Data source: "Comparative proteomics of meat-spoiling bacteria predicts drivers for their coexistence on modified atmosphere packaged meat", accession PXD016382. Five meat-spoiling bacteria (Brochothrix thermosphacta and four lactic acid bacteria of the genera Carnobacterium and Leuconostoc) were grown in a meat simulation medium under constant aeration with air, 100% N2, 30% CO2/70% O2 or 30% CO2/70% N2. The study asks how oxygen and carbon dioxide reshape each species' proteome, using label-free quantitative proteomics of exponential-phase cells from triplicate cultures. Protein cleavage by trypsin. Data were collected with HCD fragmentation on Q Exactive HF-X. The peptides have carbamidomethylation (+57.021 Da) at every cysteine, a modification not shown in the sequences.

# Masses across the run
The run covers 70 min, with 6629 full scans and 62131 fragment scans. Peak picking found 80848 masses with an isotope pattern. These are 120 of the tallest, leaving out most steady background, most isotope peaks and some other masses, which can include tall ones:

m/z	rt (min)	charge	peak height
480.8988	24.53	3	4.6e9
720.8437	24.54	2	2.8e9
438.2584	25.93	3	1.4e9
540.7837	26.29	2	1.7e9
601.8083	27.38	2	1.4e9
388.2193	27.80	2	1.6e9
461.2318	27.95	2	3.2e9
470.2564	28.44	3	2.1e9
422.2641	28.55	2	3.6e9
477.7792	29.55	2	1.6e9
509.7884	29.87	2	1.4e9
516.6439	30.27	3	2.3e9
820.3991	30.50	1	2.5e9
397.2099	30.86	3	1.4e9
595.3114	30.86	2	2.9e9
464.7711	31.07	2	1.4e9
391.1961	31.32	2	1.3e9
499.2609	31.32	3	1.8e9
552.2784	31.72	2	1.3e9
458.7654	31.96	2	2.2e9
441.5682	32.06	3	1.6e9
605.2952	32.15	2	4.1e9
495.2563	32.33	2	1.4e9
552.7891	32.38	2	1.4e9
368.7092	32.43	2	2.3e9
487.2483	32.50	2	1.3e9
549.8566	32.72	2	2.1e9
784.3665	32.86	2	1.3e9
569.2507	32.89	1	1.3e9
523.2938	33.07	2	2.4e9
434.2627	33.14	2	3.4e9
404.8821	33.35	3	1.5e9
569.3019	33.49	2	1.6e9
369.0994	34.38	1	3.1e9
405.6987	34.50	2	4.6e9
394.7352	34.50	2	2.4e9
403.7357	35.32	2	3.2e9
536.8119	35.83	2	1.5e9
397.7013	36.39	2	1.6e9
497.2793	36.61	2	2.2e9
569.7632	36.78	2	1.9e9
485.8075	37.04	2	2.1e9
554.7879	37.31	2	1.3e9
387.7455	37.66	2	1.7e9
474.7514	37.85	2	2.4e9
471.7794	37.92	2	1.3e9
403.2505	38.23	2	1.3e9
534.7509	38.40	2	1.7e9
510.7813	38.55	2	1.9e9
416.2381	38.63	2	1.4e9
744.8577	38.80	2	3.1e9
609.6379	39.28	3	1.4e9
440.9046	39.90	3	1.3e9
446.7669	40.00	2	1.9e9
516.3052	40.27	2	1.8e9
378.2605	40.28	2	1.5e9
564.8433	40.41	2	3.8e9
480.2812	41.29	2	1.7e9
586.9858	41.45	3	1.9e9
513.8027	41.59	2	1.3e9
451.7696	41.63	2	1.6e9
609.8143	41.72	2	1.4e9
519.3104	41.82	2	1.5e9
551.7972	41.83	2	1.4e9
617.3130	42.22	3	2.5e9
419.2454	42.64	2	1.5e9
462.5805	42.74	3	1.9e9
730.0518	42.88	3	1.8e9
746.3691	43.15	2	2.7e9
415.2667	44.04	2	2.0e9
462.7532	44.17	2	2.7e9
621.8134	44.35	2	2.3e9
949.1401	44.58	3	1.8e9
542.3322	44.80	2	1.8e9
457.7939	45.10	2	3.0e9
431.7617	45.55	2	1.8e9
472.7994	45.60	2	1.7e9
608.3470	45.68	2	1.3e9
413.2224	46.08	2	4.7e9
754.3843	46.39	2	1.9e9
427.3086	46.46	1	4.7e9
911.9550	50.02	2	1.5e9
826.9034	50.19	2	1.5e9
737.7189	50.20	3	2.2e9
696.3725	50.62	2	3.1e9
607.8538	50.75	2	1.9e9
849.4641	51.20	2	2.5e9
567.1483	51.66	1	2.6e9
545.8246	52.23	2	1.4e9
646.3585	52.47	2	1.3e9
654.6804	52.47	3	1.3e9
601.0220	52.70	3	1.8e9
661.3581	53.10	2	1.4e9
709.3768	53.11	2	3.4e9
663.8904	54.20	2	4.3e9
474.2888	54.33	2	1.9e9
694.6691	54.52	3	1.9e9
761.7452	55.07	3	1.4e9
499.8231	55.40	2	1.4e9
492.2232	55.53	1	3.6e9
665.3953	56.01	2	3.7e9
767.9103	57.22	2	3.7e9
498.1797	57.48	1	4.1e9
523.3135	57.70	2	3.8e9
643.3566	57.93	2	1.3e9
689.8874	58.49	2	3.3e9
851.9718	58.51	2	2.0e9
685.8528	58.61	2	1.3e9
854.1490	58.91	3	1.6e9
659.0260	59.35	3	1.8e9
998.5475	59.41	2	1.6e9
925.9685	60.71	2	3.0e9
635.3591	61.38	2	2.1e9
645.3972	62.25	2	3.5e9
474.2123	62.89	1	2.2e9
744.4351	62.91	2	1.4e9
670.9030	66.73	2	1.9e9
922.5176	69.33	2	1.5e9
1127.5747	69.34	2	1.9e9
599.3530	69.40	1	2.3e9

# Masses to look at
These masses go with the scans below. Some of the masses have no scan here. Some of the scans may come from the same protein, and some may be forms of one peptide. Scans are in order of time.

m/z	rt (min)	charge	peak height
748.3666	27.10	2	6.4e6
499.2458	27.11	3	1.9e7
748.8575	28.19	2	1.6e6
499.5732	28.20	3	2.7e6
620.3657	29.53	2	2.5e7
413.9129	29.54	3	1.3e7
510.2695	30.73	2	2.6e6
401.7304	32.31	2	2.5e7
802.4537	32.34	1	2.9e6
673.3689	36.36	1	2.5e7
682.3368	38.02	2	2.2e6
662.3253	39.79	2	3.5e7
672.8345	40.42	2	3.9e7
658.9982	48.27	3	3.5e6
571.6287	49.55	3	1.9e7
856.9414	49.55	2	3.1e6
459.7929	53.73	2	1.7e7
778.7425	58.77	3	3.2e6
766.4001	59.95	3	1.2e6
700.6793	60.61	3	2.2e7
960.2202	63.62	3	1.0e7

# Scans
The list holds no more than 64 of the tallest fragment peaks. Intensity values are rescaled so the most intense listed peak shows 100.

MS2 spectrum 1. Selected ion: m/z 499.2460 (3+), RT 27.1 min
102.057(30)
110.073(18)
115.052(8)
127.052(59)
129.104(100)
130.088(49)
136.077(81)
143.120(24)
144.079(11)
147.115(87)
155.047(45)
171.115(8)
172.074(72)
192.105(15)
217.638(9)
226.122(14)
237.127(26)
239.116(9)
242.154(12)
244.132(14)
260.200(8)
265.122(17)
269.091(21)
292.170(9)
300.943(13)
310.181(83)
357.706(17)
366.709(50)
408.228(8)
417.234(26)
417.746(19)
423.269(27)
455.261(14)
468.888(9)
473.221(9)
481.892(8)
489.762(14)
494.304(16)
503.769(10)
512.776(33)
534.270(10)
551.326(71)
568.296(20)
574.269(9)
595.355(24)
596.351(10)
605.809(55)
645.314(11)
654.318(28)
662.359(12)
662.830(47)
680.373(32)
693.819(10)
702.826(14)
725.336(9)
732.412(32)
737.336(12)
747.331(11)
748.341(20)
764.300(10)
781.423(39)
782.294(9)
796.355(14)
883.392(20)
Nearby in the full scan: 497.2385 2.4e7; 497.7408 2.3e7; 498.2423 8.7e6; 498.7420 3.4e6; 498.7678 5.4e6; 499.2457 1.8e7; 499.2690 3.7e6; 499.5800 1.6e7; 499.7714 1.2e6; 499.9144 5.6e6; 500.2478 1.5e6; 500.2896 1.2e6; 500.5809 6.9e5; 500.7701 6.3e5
ID: GNNGEDKTEGAIYK (confident, 99%)
Source protein: Lipid II isoglutaminyl synthase (glutamine-hydrolyzing) subunit GatD (gatD, A0AAW9JP94)
Ion assignments: 102.057 (imm E); 129.104 (y1-H2O); 130.088 (y1-NH3); 136.077 (imm Y); 144.079 (a2); 147.115 (y1); 155.047 (b2-NH3); 172.074 (b2); 242.154 (GAI internal); 244.132 (DK internal); 269.091 (b3-NH3); 292.170 (y2-H2O); 310.181 (y2); 423.269 (y3); 455.261 (y8^2); 494.304 (y4); 503.769 (y9-H2O^2); 512.776 (y9^2); 551.326 (y5); 568.296 (y10-H2O^2); 605.809 (y11^2); 654.318 (y12-NH3^2); 662.359 (y6-H2O); 662.830 (y12^2); 680.373 (y6); 781.423 (y7)
Probably mixed in: YTHTAYIK (2+, m/z 498.77): 260.200 (y2); 265.122 (b2); 574.269 (b5); 595.355 (y5); 732.412 (y6); 737.336 (b6)

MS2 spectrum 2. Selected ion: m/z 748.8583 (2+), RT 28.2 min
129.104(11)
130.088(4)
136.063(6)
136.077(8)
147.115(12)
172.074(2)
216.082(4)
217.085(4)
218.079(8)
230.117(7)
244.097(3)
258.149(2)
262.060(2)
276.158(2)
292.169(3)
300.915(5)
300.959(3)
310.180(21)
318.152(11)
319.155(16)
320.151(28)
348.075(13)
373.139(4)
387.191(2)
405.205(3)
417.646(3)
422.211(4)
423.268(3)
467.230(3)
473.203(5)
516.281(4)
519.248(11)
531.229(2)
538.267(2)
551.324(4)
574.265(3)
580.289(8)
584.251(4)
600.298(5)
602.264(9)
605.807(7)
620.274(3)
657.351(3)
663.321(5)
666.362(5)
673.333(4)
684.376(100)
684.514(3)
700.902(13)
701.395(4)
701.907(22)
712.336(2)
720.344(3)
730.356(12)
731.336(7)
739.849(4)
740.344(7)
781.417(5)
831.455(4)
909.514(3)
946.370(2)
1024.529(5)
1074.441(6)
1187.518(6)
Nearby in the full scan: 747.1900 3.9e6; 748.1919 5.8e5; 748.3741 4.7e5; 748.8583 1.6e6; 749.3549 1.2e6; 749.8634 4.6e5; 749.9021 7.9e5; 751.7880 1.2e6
Against scan 1, this peptide measures about 0.99 Da heavier. Shared peaks include that scan's b2, y1, y2, y3, y5, y7 and y11^2. Moved by the same mass, divided by the ion's charge: scan 1's y12^2 to 663.321.
ID: GNN[+0.9840]GEDKTEGAIYK (confident, 99%)
Source protein: Lipid II isoglutaminyl synthase (glutamine-hydrolyzing) subunit GatD (gatD, A0AAW9JP94)
Ion assignments: 129.104 (y1-H2O); 130.088 (y1-NH3); 136.077 (imm Y); 147.115 (y1); 172.074 (b2); 292.169 (y2-H2O); 310.180 (y2); 423.268 (y3); 551.324 (y5); 605.807 (y11^2); 663.321 (y12^2); 720.344 (y13^2); 739.849 (precursor-H2O^2); 740.344 (precursor-NH3^2); 781.417 (y7); 909.514 (y8); 946.370 (b9); 1024.529 (y9); 1074.441 (b11); 1187.518 (b12)

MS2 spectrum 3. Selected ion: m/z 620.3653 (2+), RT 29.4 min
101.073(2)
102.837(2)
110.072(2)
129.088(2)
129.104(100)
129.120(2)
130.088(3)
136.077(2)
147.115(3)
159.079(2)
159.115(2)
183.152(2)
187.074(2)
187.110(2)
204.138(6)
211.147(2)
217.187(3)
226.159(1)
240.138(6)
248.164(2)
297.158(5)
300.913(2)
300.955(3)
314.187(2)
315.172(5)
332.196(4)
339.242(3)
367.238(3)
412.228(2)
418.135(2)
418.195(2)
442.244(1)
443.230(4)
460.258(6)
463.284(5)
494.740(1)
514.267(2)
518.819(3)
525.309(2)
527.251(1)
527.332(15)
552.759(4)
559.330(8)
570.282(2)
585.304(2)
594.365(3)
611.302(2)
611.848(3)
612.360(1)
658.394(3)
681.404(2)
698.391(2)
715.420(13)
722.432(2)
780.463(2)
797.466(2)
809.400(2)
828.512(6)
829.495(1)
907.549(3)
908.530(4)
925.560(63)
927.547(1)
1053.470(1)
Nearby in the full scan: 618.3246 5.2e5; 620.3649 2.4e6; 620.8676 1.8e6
ID: GEKPLGVVQQGK (confident, 99%)
Source protein: Lipid II isoglutaminyl synthase (glutamine-hydrolyzing) subunit GatD (gatD, A0AAW9JP94)
Ion assignments: 101.073 (imm Q); 129.104 (y1-H2O); 130.088 (y1-NH3); 147.115 (y1); 159.079 (a2); 183.152 (PL-CO internal); 187.074 (b2); 187.110 (y2-NH3); 204.138 (y2); 211.147 (PL internal); 226.159 (KP internal); 297.158 (b3-H2O); 314.187 (y3-H2O); 315.172 (b3); 332.196 (y3); 339.242 (KPL internal); 367.238 (PLGV internal); 412.228 (b4); 442.244 (y4-H2O); 443.230 (y4-NH3); 460.258 (y4); 463.284 (y9^2); 518.819 (y10-NH3^2); 525.309 (b5); 527.332 (y10^2); 559.330 (y5); 594.365 (PLGVVQ internal); 611.848 (precursor-NH3^2); 658.394 (y6); 681.404 (b7); 698.391 (y7-NH3); 715.420 (y7); 780.463 (b8); 828.512 (y8); 908.530 (b9); 925.560 (y9)

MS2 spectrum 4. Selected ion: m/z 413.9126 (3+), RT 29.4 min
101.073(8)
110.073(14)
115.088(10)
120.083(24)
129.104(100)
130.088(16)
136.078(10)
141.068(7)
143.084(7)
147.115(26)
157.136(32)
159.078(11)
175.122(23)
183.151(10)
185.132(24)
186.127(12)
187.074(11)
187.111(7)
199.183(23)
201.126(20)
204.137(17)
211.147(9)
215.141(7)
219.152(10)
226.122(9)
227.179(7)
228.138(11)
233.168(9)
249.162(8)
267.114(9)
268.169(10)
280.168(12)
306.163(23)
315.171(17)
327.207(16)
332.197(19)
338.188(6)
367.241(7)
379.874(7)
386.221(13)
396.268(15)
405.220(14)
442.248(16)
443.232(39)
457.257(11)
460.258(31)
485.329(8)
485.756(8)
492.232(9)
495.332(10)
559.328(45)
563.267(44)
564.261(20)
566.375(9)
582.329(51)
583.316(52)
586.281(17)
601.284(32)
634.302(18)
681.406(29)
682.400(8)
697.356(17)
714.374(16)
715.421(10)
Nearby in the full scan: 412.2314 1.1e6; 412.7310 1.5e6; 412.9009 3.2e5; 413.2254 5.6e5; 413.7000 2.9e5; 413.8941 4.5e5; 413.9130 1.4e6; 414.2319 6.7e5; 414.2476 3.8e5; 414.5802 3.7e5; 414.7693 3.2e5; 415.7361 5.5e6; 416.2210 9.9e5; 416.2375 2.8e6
Same neutral mass as scan 3, at another charge and at about the same time. Shared peaks include that scan's b3, b7, y1, y2, y3, y4, y5 and y7.
ID: GEKPLGVVQQGK (confident, 99%)
Source protein: Lipid II isoglutaminyl synthase (glutamine-hydrolyzing) subunit GatD (gatD, A0AAW9JP94)
Ion assignments: 101.073 (imm Q); 129.104 (y1-H2O); 130.088 (y1-NH3); 147.115 (y1); 159.078 (a2); 186.127 (y2-H2O); 187.074 (b2); 187.111 (y2-NH3); 204.137 (y2); 268.169 (PLG internal); 280.168 (y5^2); 315.171 (b3); 327.207 (VVQ internal); 332.197 (y3); 367.241 (PLGV internal); 396.268 (KPLG internal); 442.248 (y4-H2O); 443.232 (y4-NH3); 460.258 (y4); 559.328 (y5); 582.329 (b6); 681.406 (b7); 715.421 (y7)

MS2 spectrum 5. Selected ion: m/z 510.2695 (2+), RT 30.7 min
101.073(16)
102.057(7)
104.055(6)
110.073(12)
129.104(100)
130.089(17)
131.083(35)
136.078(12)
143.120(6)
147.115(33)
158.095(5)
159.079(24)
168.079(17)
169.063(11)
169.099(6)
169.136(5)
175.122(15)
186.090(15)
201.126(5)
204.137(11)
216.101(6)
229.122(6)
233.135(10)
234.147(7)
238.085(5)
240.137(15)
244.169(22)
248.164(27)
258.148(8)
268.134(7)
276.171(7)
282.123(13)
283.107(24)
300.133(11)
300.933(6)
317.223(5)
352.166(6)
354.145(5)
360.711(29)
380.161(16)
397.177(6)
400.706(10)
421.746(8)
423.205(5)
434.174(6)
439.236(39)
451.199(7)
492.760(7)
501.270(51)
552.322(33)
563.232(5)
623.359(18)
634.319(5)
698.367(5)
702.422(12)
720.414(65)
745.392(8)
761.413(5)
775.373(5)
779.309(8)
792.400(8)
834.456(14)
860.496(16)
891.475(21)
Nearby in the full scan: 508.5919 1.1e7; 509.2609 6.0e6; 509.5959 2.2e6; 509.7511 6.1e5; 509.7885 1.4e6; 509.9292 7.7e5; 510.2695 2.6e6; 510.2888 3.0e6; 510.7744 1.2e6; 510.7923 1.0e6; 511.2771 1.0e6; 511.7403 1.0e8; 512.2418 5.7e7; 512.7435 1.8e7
ID: QGNPAIYTR (probable, 90%)
Source protein: DgaE family pyridoxal phosphate-dependent ammonia lyase (RAK27_10200, A0AAW9K9S7)
Ion assignments: 101.073 (a1); 136.078 (imm Y); 158.095 (a2); 168.079 (b2-H2O); 169.063 (b2-NH3); 169.099 (PA internal); 175.122 (y1); 186.090 (b2); 276.171 (y2); 282.123 (b3-H2O); 283.107 (b3-NH3); 300.133 (b3); 360.711 (y6^2); 380.161 (b4-NH3); 439.236 (y3); 451.199 (b5-NH3); 501.270 (precursor-H2O^2); 552.322 (y4); 623.359 (y5); 720.414 (y6); 834.456 (y7); 891.475 (y8)
Probably mixed in: SAGTSAQVLGK (2+, m/z 509.79): 147.115 (y1); 159.079 (b2); 204.137 (y2); 216.101 (b3); 317.223 (y3); 702.422 (y7); 860.496 (y9)

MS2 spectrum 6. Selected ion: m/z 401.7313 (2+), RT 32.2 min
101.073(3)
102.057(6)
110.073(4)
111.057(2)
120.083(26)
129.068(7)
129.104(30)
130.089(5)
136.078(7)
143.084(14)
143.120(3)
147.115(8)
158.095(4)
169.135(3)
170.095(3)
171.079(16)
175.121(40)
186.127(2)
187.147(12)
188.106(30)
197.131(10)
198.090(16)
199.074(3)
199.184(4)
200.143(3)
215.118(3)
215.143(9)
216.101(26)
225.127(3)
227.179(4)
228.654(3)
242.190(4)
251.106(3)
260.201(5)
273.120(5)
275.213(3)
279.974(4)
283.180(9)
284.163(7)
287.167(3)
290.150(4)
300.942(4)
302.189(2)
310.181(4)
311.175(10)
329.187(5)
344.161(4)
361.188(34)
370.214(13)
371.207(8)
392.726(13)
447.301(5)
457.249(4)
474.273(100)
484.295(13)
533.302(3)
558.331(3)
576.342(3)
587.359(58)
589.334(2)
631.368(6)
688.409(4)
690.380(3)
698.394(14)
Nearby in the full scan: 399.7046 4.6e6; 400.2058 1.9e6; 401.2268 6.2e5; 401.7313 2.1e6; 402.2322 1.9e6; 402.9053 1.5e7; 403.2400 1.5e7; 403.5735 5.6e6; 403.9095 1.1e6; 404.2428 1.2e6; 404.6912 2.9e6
ID: NTILADR (confident, 99%)
Source protein: Lipid II isoglutaminyl synthase (glutamine-hydrolyzing) subunit GatD (gatD, A0AAW9JP94)
Ion assignments: 158.095 (y1-NH3); 175.121 (y1); 187.147 (TI-CO internal); 188.106 (a2); 197.131 (TI-H2O internal); 198.090 (b2-H2O); 199.074 (b2-NH3); 199.184 (IL-CO internal); 215.143 (TI internal); 216.101 (b2); 227.179 (IL internal); 273.120 (y2-NH3); 290.150 (y2); 311.175 (b3-H2O); 329.187 (b3); 344.161 (y3-NH3); 361.188 (y3); 392.726 (precursor-H2O^2); 457.249 (y4-NH3); 474.273 (y4); 587.359 (y5); 688.409 (y6)

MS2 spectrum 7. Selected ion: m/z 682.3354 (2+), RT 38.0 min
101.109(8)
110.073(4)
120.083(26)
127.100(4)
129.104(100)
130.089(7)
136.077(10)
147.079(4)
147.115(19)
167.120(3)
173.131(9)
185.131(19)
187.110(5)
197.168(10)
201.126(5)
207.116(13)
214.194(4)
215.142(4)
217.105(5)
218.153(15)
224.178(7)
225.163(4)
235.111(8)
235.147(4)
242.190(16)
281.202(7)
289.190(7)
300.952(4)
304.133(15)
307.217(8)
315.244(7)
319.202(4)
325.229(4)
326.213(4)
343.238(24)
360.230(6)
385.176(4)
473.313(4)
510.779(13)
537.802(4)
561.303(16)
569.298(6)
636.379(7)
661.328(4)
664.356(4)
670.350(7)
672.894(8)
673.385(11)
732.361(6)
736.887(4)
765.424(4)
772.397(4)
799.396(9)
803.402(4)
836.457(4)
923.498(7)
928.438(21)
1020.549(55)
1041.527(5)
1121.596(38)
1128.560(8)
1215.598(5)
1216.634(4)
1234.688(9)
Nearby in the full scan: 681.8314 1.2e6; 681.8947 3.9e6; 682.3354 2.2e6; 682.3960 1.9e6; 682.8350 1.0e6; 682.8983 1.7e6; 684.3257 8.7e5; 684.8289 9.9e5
ID: FSSIEETSYTAK via the M+1 peak (confident, 99%)
Source protein: Ribosomal protein S18-alanine N-acetyltransferase (rimI, A0AAW9K567)
Ion assignments: 101.109 (imm K); 120.083 (imm F); 129.104 (y1-H2O); 130.089 (y1-NH3); 136.077 (imm Y); 147.115 (y1); 201.126 (y2-NH3); 207.116 (a2); 218.153 (y2); 235.111 (b2); 304.133 (b3-H2O); 319.202 (y3); 569.298 (y5); 670.350 (y6); 799.396 (y7); 928.438 (y8); 1041.527 (y9); 1128.560 (y10); 1215.598 (y11)

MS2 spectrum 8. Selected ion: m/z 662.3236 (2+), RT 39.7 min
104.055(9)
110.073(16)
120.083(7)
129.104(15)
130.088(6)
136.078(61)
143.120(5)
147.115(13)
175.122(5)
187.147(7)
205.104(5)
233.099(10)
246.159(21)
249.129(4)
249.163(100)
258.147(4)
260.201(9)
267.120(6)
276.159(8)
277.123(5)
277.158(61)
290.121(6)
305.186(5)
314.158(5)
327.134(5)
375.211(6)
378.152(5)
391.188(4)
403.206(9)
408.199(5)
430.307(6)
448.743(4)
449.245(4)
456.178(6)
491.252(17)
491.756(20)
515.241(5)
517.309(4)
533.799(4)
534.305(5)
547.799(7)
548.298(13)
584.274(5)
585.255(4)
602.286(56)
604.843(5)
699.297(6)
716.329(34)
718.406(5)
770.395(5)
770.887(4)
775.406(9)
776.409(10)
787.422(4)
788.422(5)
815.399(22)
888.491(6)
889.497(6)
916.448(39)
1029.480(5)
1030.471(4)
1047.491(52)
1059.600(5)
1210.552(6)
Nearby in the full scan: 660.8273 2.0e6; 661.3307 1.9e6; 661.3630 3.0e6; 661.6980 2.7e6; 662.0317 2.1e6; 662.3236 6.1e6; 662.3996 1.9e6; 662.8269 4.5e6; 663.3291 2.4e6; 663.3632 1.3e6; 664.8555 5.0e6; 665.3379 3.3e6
ID: LYMTVNPNDEK (confident, 99%)
Source protein: Alanine--tRNA ligase (alaS, A0AAW9K365)
Ion assignments: 104.055 (imm M); 129.104 (y1-H2O); 130.088 (y1-NH3); 136.078 (imm Y); 147.115 (y1); 205.104 (MT-CO internal); 233.099 (MT internal); 249.163 (a2); 258.147 (y2-H2O); 276.159 (y2); 277.158 (b2); 327.134 (PND internal); 391.188 (y3); 408.199 (b3); 456.178 (PNDE internal); 515.241 (y9-H2O^2); 584.274 (y5-H2O); 585.255 (y5-NH3); 602.286 (y5); 699.297 (y6-NH3); 716.329 (y6); 815.399 (y7); 916.448 (y8); 1029.480 (y9-H2O); 1030.471 (b9-H2O); 1047.491 (y9); 1210.552 (y10)

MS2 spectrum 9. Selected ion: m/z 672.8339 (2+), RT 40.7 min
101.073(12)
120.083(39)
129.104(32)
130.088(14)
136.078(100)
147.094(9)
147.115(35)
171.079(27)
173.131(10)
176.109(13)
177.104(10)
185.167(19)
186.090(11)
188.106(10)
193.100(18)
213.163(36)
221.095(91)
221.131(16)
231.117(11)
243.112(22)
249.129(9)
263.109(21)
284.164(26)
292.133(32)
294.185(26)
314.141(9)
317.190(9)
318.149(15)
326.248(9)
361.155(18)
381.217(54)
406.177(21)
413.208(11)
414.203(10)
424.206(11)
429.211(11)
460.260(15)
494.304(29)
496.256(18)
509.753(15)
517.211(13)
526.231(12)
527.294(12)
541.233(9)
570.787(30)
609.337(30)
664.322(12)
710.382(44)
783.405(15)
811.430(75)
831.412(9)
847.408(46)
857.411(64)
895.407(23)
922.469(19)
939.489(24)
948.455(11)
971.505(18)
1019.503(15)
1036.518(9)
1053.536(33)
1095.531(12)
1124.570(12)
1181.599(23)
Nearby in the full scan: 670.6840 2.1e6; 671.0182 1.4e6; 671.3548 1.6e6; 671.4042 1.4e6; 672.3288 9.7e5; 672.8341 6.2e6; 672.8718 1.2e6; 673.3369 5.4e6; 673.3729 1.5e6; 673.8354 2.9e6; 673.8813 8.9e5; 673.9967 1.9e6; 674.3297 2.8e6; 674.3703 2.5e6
ID: YGANQTTDISFK (confident, 99%)
Source protein: Alanine--tRNA ligase (alaS, A0AAW9K365)
Ion assignments: 101.073 (imm Q); 120.083 (imm F); 129.104 (y1-H2O); 130.088 (y1-NH3); 136.078 (imm Y); 147.115 (y1); 186.090 (AN internal); 193.100 (a2); 221.095 (b2); 243.112 (NQ internal); 292.133 (b3); 294.185 (y2); 381.217 (y3); 406.177 (b4); 494.304 (y4); 517.211 (b5-NH3); 609.337 (y5); 664.322 (precursor-NH3^2); 710.382 (y6); 811.430 (y7); 922.469 (y8-NH3); 939.489 (y8); 1036.518 (y9-NH3); 1053.536 (y9); 1124.570 (y10); 1181.599 (y11)

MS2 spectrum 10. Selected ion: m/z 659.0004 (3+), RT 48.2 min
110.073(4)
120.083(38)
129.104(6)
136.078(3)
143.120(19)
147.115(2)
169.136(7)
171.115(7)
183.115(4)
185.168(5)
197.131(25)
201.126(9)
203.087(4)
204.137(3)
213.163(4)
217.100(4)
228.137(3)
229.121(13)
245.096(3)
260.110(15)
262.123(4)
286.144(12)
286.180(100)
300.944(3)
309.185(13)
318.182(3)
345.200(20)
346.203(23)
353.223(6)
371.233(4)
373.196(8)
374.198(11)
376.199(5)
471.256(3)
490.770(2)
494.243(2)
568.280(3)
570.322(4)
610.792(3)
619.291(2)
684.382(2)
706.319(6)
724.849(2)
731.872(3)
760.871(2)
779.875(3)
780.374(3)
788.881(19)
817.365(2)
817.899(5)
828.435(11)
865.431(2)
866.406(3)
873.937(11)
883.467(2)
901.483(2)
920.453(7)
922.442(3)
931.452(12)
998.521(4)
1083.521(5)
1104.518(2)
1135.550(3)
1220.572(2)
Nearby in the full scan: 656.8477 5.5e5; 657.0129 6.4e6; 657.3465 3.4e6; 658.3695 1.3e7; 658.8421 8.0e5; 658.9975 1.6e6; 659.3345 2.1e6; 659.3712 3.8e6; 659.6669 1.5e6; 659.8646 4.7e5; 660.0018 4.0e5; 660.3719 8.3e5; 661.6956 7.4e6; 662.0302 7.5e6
ID: IDGIGALDHYTLSQDNSR (confident, 99%)
Source protein: Lipid II isoglutaminyl synthase (glutamine-hydrolyzing) subunit GatD (gatD, A0AAW9JP94)
Ion assignments: 110.073 (imm H); 136.078 (imm Y); 201.126 (a2); 228.137 (GIG internal); 229.121 (b2); 286.144 (b3); 376.199 (y3); 610.792 (y10^2); 619.291 (y5); 706.319 (y6); 724.849 (y12^2); 779.875 (y14-H2O^2); 780.374 (y14-NH3^2); 788.881 (y14^2); 865.431 (y16-NH3^2); 873.937 (y16^2); 920.453 (y8); 922.442 (y17-H2O^2); 931.452 (y17^2); 1083.521 (y9); 1220.572 (y10)

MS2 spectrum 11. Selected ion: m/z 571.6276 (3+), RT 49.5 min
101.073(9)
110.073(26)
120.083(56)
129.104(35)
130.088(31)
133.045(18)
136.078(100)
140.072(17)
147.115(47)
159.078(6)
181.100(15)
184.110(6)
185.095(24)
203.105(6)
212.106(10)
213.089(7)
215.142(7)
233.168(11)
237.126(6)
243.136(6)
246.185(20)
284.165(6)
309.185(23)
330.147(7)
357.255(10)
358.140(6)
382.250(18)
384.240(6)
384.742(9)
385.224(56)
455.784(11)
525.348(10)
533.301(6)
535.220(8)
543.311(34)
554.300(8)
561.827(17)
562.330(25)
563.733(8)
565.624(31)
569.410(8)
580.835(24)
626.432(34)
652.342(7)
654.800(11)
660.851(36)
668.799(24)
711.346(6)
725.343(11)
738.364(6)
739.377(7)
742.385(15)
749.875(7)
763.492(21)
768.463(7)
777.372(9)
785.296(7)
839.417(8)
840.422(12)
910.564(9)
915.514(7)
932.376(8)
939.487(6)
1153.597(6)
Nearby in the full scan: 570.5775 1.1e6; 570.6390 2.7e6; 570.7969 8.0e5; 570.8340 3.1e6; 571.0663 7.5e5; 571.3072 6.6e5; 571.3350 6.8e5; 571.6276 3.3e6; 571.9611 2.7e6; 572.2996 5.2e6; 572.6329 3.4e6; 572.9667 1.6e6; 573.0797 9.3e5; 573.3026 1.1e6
ID: QTYCSYFHGPLLVK (confident, 99%)
Source protein: Lipid II isoglutaminyl synthase (glutamine-hydrolyzing) subunit GatD (gatD, A0AAW9JP94)
Ion assignments: 101.073 (a1); 110.073 (imm H); 120.083 (imm F); 129.104 (y1-H2O); 130.088 (y1-NH3); 133.045 (imm C(cam)); 136.078 (imm Y); 147.115 (y1); 212.106 (b2-H2O); 213.089 (b2-NH3); 246.185 (y2); 382.250 (y7^2); 455.784 (y8^2); 535.220 (b8-H2O^2); 563.733 (b9-H2O^2); 565.624 (precursor-H2O^3); 569.410 (y5); 580.835 (y10^2); 626.432 (y6); 652.342 (y11-NH3^2); 660.851 (y11^2); 668.799 (b11-H2O^2); 725.343 (b12-H2O^2); 742.385 (y12^2); 763.492 (y7); 785.296 (b6-H2O); 910.564 (y8); 932.376 (b7-H2O)

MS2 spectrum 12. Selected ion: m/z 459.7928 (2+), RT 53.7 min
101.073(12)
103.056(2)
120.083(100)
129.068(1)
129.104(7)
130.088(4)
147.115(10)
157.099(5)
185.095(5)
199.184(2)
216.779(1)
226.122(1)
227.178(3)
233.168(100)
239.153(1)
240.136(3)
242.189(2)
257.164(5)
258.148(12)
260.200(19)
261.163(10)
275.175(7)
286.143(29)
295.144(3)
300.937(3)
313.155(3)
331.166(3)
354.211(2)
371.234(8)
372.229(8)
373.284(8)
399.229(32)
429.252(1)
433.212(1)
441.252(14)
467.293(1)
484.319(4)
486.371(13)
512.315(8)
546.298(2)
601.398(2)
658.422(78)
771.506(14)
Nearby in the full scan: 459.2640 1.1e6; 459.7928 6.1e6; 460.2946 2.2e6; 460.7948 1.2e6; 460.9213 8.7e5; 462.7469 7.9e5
ID: FIGDIIIK (confident, 99%)
Source protein: Lipid II isoglutaminyl synthase (glutamine-hydrolyzing) subunit GatD (gatD, A0AAW9JP94)
Ion assignments: 120.083 (imm F); 129.104 (y1-H2O); 130.088 (y1-NH3); 147.115 (y1); 199.184 (II-CO internal); 227.178 (II internal); 233.168 (a2); 242.189 (y2-H2O); 260.200 (y2); 261.163 (b2); 286.143 (IGD internal); 373.284 (y3); 399.229 (IGDI internal); 433.212 (b4); 486.371 (y4); 546.298 (b5); 601.398 (y5); 658.422 (y6); 771.506 (y7)

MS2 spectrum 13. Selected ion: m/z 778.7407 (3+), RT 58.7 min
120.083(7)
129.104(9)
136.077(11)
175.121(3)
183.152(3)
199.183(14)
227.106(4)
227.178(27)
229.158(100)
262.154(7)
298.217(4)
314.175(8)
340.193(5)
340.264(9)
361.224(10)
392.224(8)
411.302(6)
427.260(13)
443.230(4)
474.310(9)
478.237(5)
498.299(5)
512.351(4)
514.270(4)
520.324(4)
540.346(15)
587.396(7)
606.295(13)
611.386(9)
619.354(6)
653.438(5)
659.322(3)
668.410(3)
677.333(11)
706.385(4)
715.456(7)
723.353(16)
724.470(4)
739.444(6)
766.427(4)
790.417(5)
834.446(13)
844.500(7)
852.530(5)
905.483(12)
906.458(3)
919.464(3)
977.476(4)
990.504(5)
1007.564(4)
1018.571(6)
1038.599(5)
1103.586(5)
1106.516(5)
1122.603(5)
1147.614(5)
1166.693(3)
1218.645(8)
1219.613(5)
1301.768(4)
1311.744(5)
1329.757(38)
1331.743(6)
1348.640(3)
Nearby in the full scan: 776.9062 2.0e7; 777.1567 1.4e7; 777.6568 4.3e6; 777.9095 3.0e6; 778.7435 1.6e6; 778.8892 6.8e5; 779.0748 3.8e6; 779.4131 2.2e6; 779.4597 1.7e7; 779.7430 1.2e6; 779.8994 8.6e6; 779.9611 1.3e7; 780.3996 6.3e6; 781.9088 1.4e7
ID: KYDLVFFGGGQDYEQLIVSR (confident, 99%)
Source protein: Lipid II isoglutaminyl synthase (glutamine-hydrolyzing) subunit GatD (gatD, A0AAW9JP94)
Ion assignments: 120.083 (imm F); 136.077 (imm Y); 175.121 (y1); 262.154 (y2); 361.224 (y3); 474.310 (y4); 514.270 (b9^2); 587.396 (y5); 619.354 (b5); 715.456 (y6); 766.427 (b6); 844.500 (y7); 1007.564 (y8); 1122.603 (y9)

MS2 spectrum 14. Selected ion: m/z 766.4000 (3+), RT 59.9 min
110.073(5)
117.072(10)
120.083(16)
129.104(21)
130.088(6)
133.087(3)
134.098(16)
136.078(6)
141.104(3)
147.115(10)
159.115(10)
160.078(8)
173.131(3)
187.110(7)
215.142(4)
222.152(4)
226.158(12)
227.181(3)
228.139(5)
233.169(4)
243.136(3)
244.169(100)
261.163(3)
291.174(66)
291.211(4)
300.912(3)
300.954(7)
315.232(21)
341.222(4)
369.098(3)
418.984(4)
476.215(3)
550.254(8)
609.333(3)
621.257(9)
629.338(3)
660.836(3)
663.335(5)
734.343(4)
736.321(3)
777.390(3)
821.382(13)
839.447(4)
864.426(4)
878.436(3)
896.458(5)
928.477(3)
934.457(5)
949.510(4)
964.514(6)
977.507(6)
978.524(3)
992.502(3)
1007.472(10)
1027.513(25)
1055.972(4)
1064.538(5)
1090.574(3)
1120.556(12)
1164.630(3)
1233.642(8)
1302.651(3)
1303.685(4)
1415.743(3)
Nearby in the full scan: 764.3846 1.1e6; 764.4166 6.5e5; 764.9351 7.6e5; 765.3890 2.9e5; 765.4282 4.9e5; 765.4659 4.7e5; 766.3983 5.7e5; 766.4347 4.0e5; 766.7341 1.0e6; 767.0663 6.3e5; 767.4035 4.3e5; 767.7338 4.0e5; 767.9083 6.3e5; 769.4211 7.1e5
ID: [-17.0265]-QMGIHLNTEIISLKDDFDPK (confident, 99%)
Source protein: Lipid II isoglutaminyl synthase (glutamine-hydrolyzing) subunit GatD (gatD, A0AAW9JP94)
Ion assignments: 110.073 (imm H); 120.083 (imm F); 129.104 (y1-H2O); 130.088 (y1-NH3); 147.115 (y1); 215.142 (EI-CO internal); 226.158 (y2-H2O); 228.139 (LN internal); 243.136 (EI internal); 244.169 (y2); 550.254 (b5); 660.836 (b12^2); 663.335 (b6); 736.321 (y6); 777.390 (b7); 864.426 (y7); 878.436 (b8); 896.458 (b16^2); 977.507 (y8); 1007.472 (b9); 1027.513 (b18^2); 1064.538 (y9); 1120.556 (b10); 1233.642 (b11); 1302.651 (b12-H2O); 1415.743 (b13-H2O)

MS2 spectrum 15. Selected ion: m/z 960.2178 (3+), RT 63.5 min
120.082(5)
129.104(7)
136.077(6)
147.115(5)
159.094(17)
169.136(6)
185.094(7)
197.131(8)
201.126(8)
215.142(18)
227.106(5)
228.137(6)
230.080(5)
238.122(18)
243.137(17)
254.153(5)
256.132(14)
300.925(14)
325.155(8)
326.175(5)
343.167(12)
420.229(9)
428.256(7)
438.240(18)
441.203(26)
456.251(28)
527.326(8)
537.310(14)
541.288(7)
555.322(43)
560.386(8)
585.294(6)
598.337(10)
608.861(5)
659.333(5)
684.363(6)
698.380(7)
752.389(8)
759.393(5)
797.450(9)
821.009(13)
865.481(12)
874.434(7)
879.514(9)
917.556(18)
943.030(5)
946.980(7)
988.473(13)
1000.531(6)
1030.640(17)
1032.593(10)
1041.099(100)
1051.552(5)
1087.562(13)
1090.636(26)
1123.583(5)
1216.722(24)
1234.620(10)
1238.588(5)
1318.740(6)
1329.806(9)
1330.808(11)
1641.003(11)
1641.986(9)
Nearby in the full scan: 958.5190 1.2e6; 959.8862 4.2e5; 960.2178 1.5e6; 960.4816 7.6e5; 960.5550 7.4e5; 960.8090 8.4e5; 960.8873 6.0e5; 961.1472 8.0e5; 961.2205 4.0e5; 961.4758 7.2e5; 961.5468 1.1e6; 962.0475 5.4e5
ID: IEPSASLVPVEDPTLLWINSGVATLKK via the M+1 peak (probable, 90%)
Source protein: Alanine--tRNA ligase (alaS, A0AAW9K365)
Ion assignments: 129.104 (y1-H2O); 147.115 (y1); 159.094 (imm W); 169.136 (VP-CO internal); 185.094 (PS internal); 197.131 (VP internal); 201.126 (SL internal); 215.142 (a2); 227.106 (EP internal); 228.137 (IN internal); 238.122 (PSA-H2O internal); 243.137 (b2); 256.132 (PSA internal); 326.175 (PVE internal); 343.167 (PSAS internal); 441.203 (PVED internal); 456.251 (PSASL internal); 555.322 (PSASLV internal); 560.386 (y5); 585.294 (b6); 608.861 (y11^2); 698.380 (b7); 797.450 (b8); 821.009 (y15^2); 917.556 (y9); 943.030 (y17^2); 1030.640 (y10); 1032.593 (y19-NH3^2); 1041.099 (y19^2); 1090.636 (y20^2); 1216.722 (y11); 1329.806 (y12); 1330.808 (y12 isotope); 1641.003 (y15)

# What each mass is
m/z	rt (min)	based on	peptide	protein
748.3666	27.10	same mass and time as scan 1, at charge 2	GNNGEDKTEGAIYK	gatD
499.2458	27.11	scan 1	GNNGEDKTEGAIYK	gatD
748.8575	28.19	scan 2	GNN[+0.9840]GEDKTEGAIYK	gatD
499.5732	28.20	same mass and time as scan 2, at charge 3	GNN[+0.9840]GEDKTEGAIYK	gatD
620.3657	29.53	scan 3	GEKPLGVVQQGK	gatD
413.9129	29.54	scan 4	GEKPLGVVQQGK	gatD
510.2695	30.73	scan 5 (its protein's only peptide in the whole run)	QGNPAIYTR	DgaE family pyridoxal phosphate-dependent ammonia lyase (A0AAW9K9S7) (rests on one peptide)
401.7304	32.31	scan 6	NTILADR	gatD
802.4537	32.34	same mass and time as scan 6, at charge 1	NTILADR	gatD
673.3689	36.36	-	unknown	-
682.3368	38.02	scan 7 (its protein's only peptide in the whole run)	FSSIEETSYTAK via the M+1 peak	rimI (rests on one peptide)
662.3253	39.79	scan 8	LYMTVNPNDEK	alaS
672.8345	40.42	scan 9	YGANQTTDISFK	alaS
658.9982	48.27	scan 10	IDGIGALDHYTLSQDNSR	gatD
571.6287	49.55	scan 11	QTYCSYFHGPLLVK	gatD
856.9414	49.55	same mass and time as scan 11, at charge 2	QTYCSYFHGPLLVK	gatD
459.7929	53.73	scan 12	FIGDIIIK	gatD
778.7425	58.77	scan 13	KYDLVFFGGGQDYEQLIVSR	gatD
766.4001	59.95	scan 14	[-17.0265]-QMGIHLNTEIISLKDDFDPK	gatD
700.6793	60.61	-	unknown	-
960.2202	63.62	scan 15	IEPSASLVPVEDPTLLWINSGVATLKK via the M+1 peak	alaS

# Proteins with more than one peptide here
- Scans 1, 2, 3, 4, 6, 10, 11, 12, 13 and 14: 8 peptides of Lipid II isoglutaminyl synthase (glutamine-hydrolyzing) subunit GatD (gatD, A0AAW9JP94). These scans cover residues 32-71, 112-137 and 160-206 of its 219 residues.
- Scans 8, 9 and 15: 3 peptides of Alanine--tRNA ligase (alaS, A0AAW9K365). These scans cover residues 24-50, 125-135 and 266-277 of its 881 residues.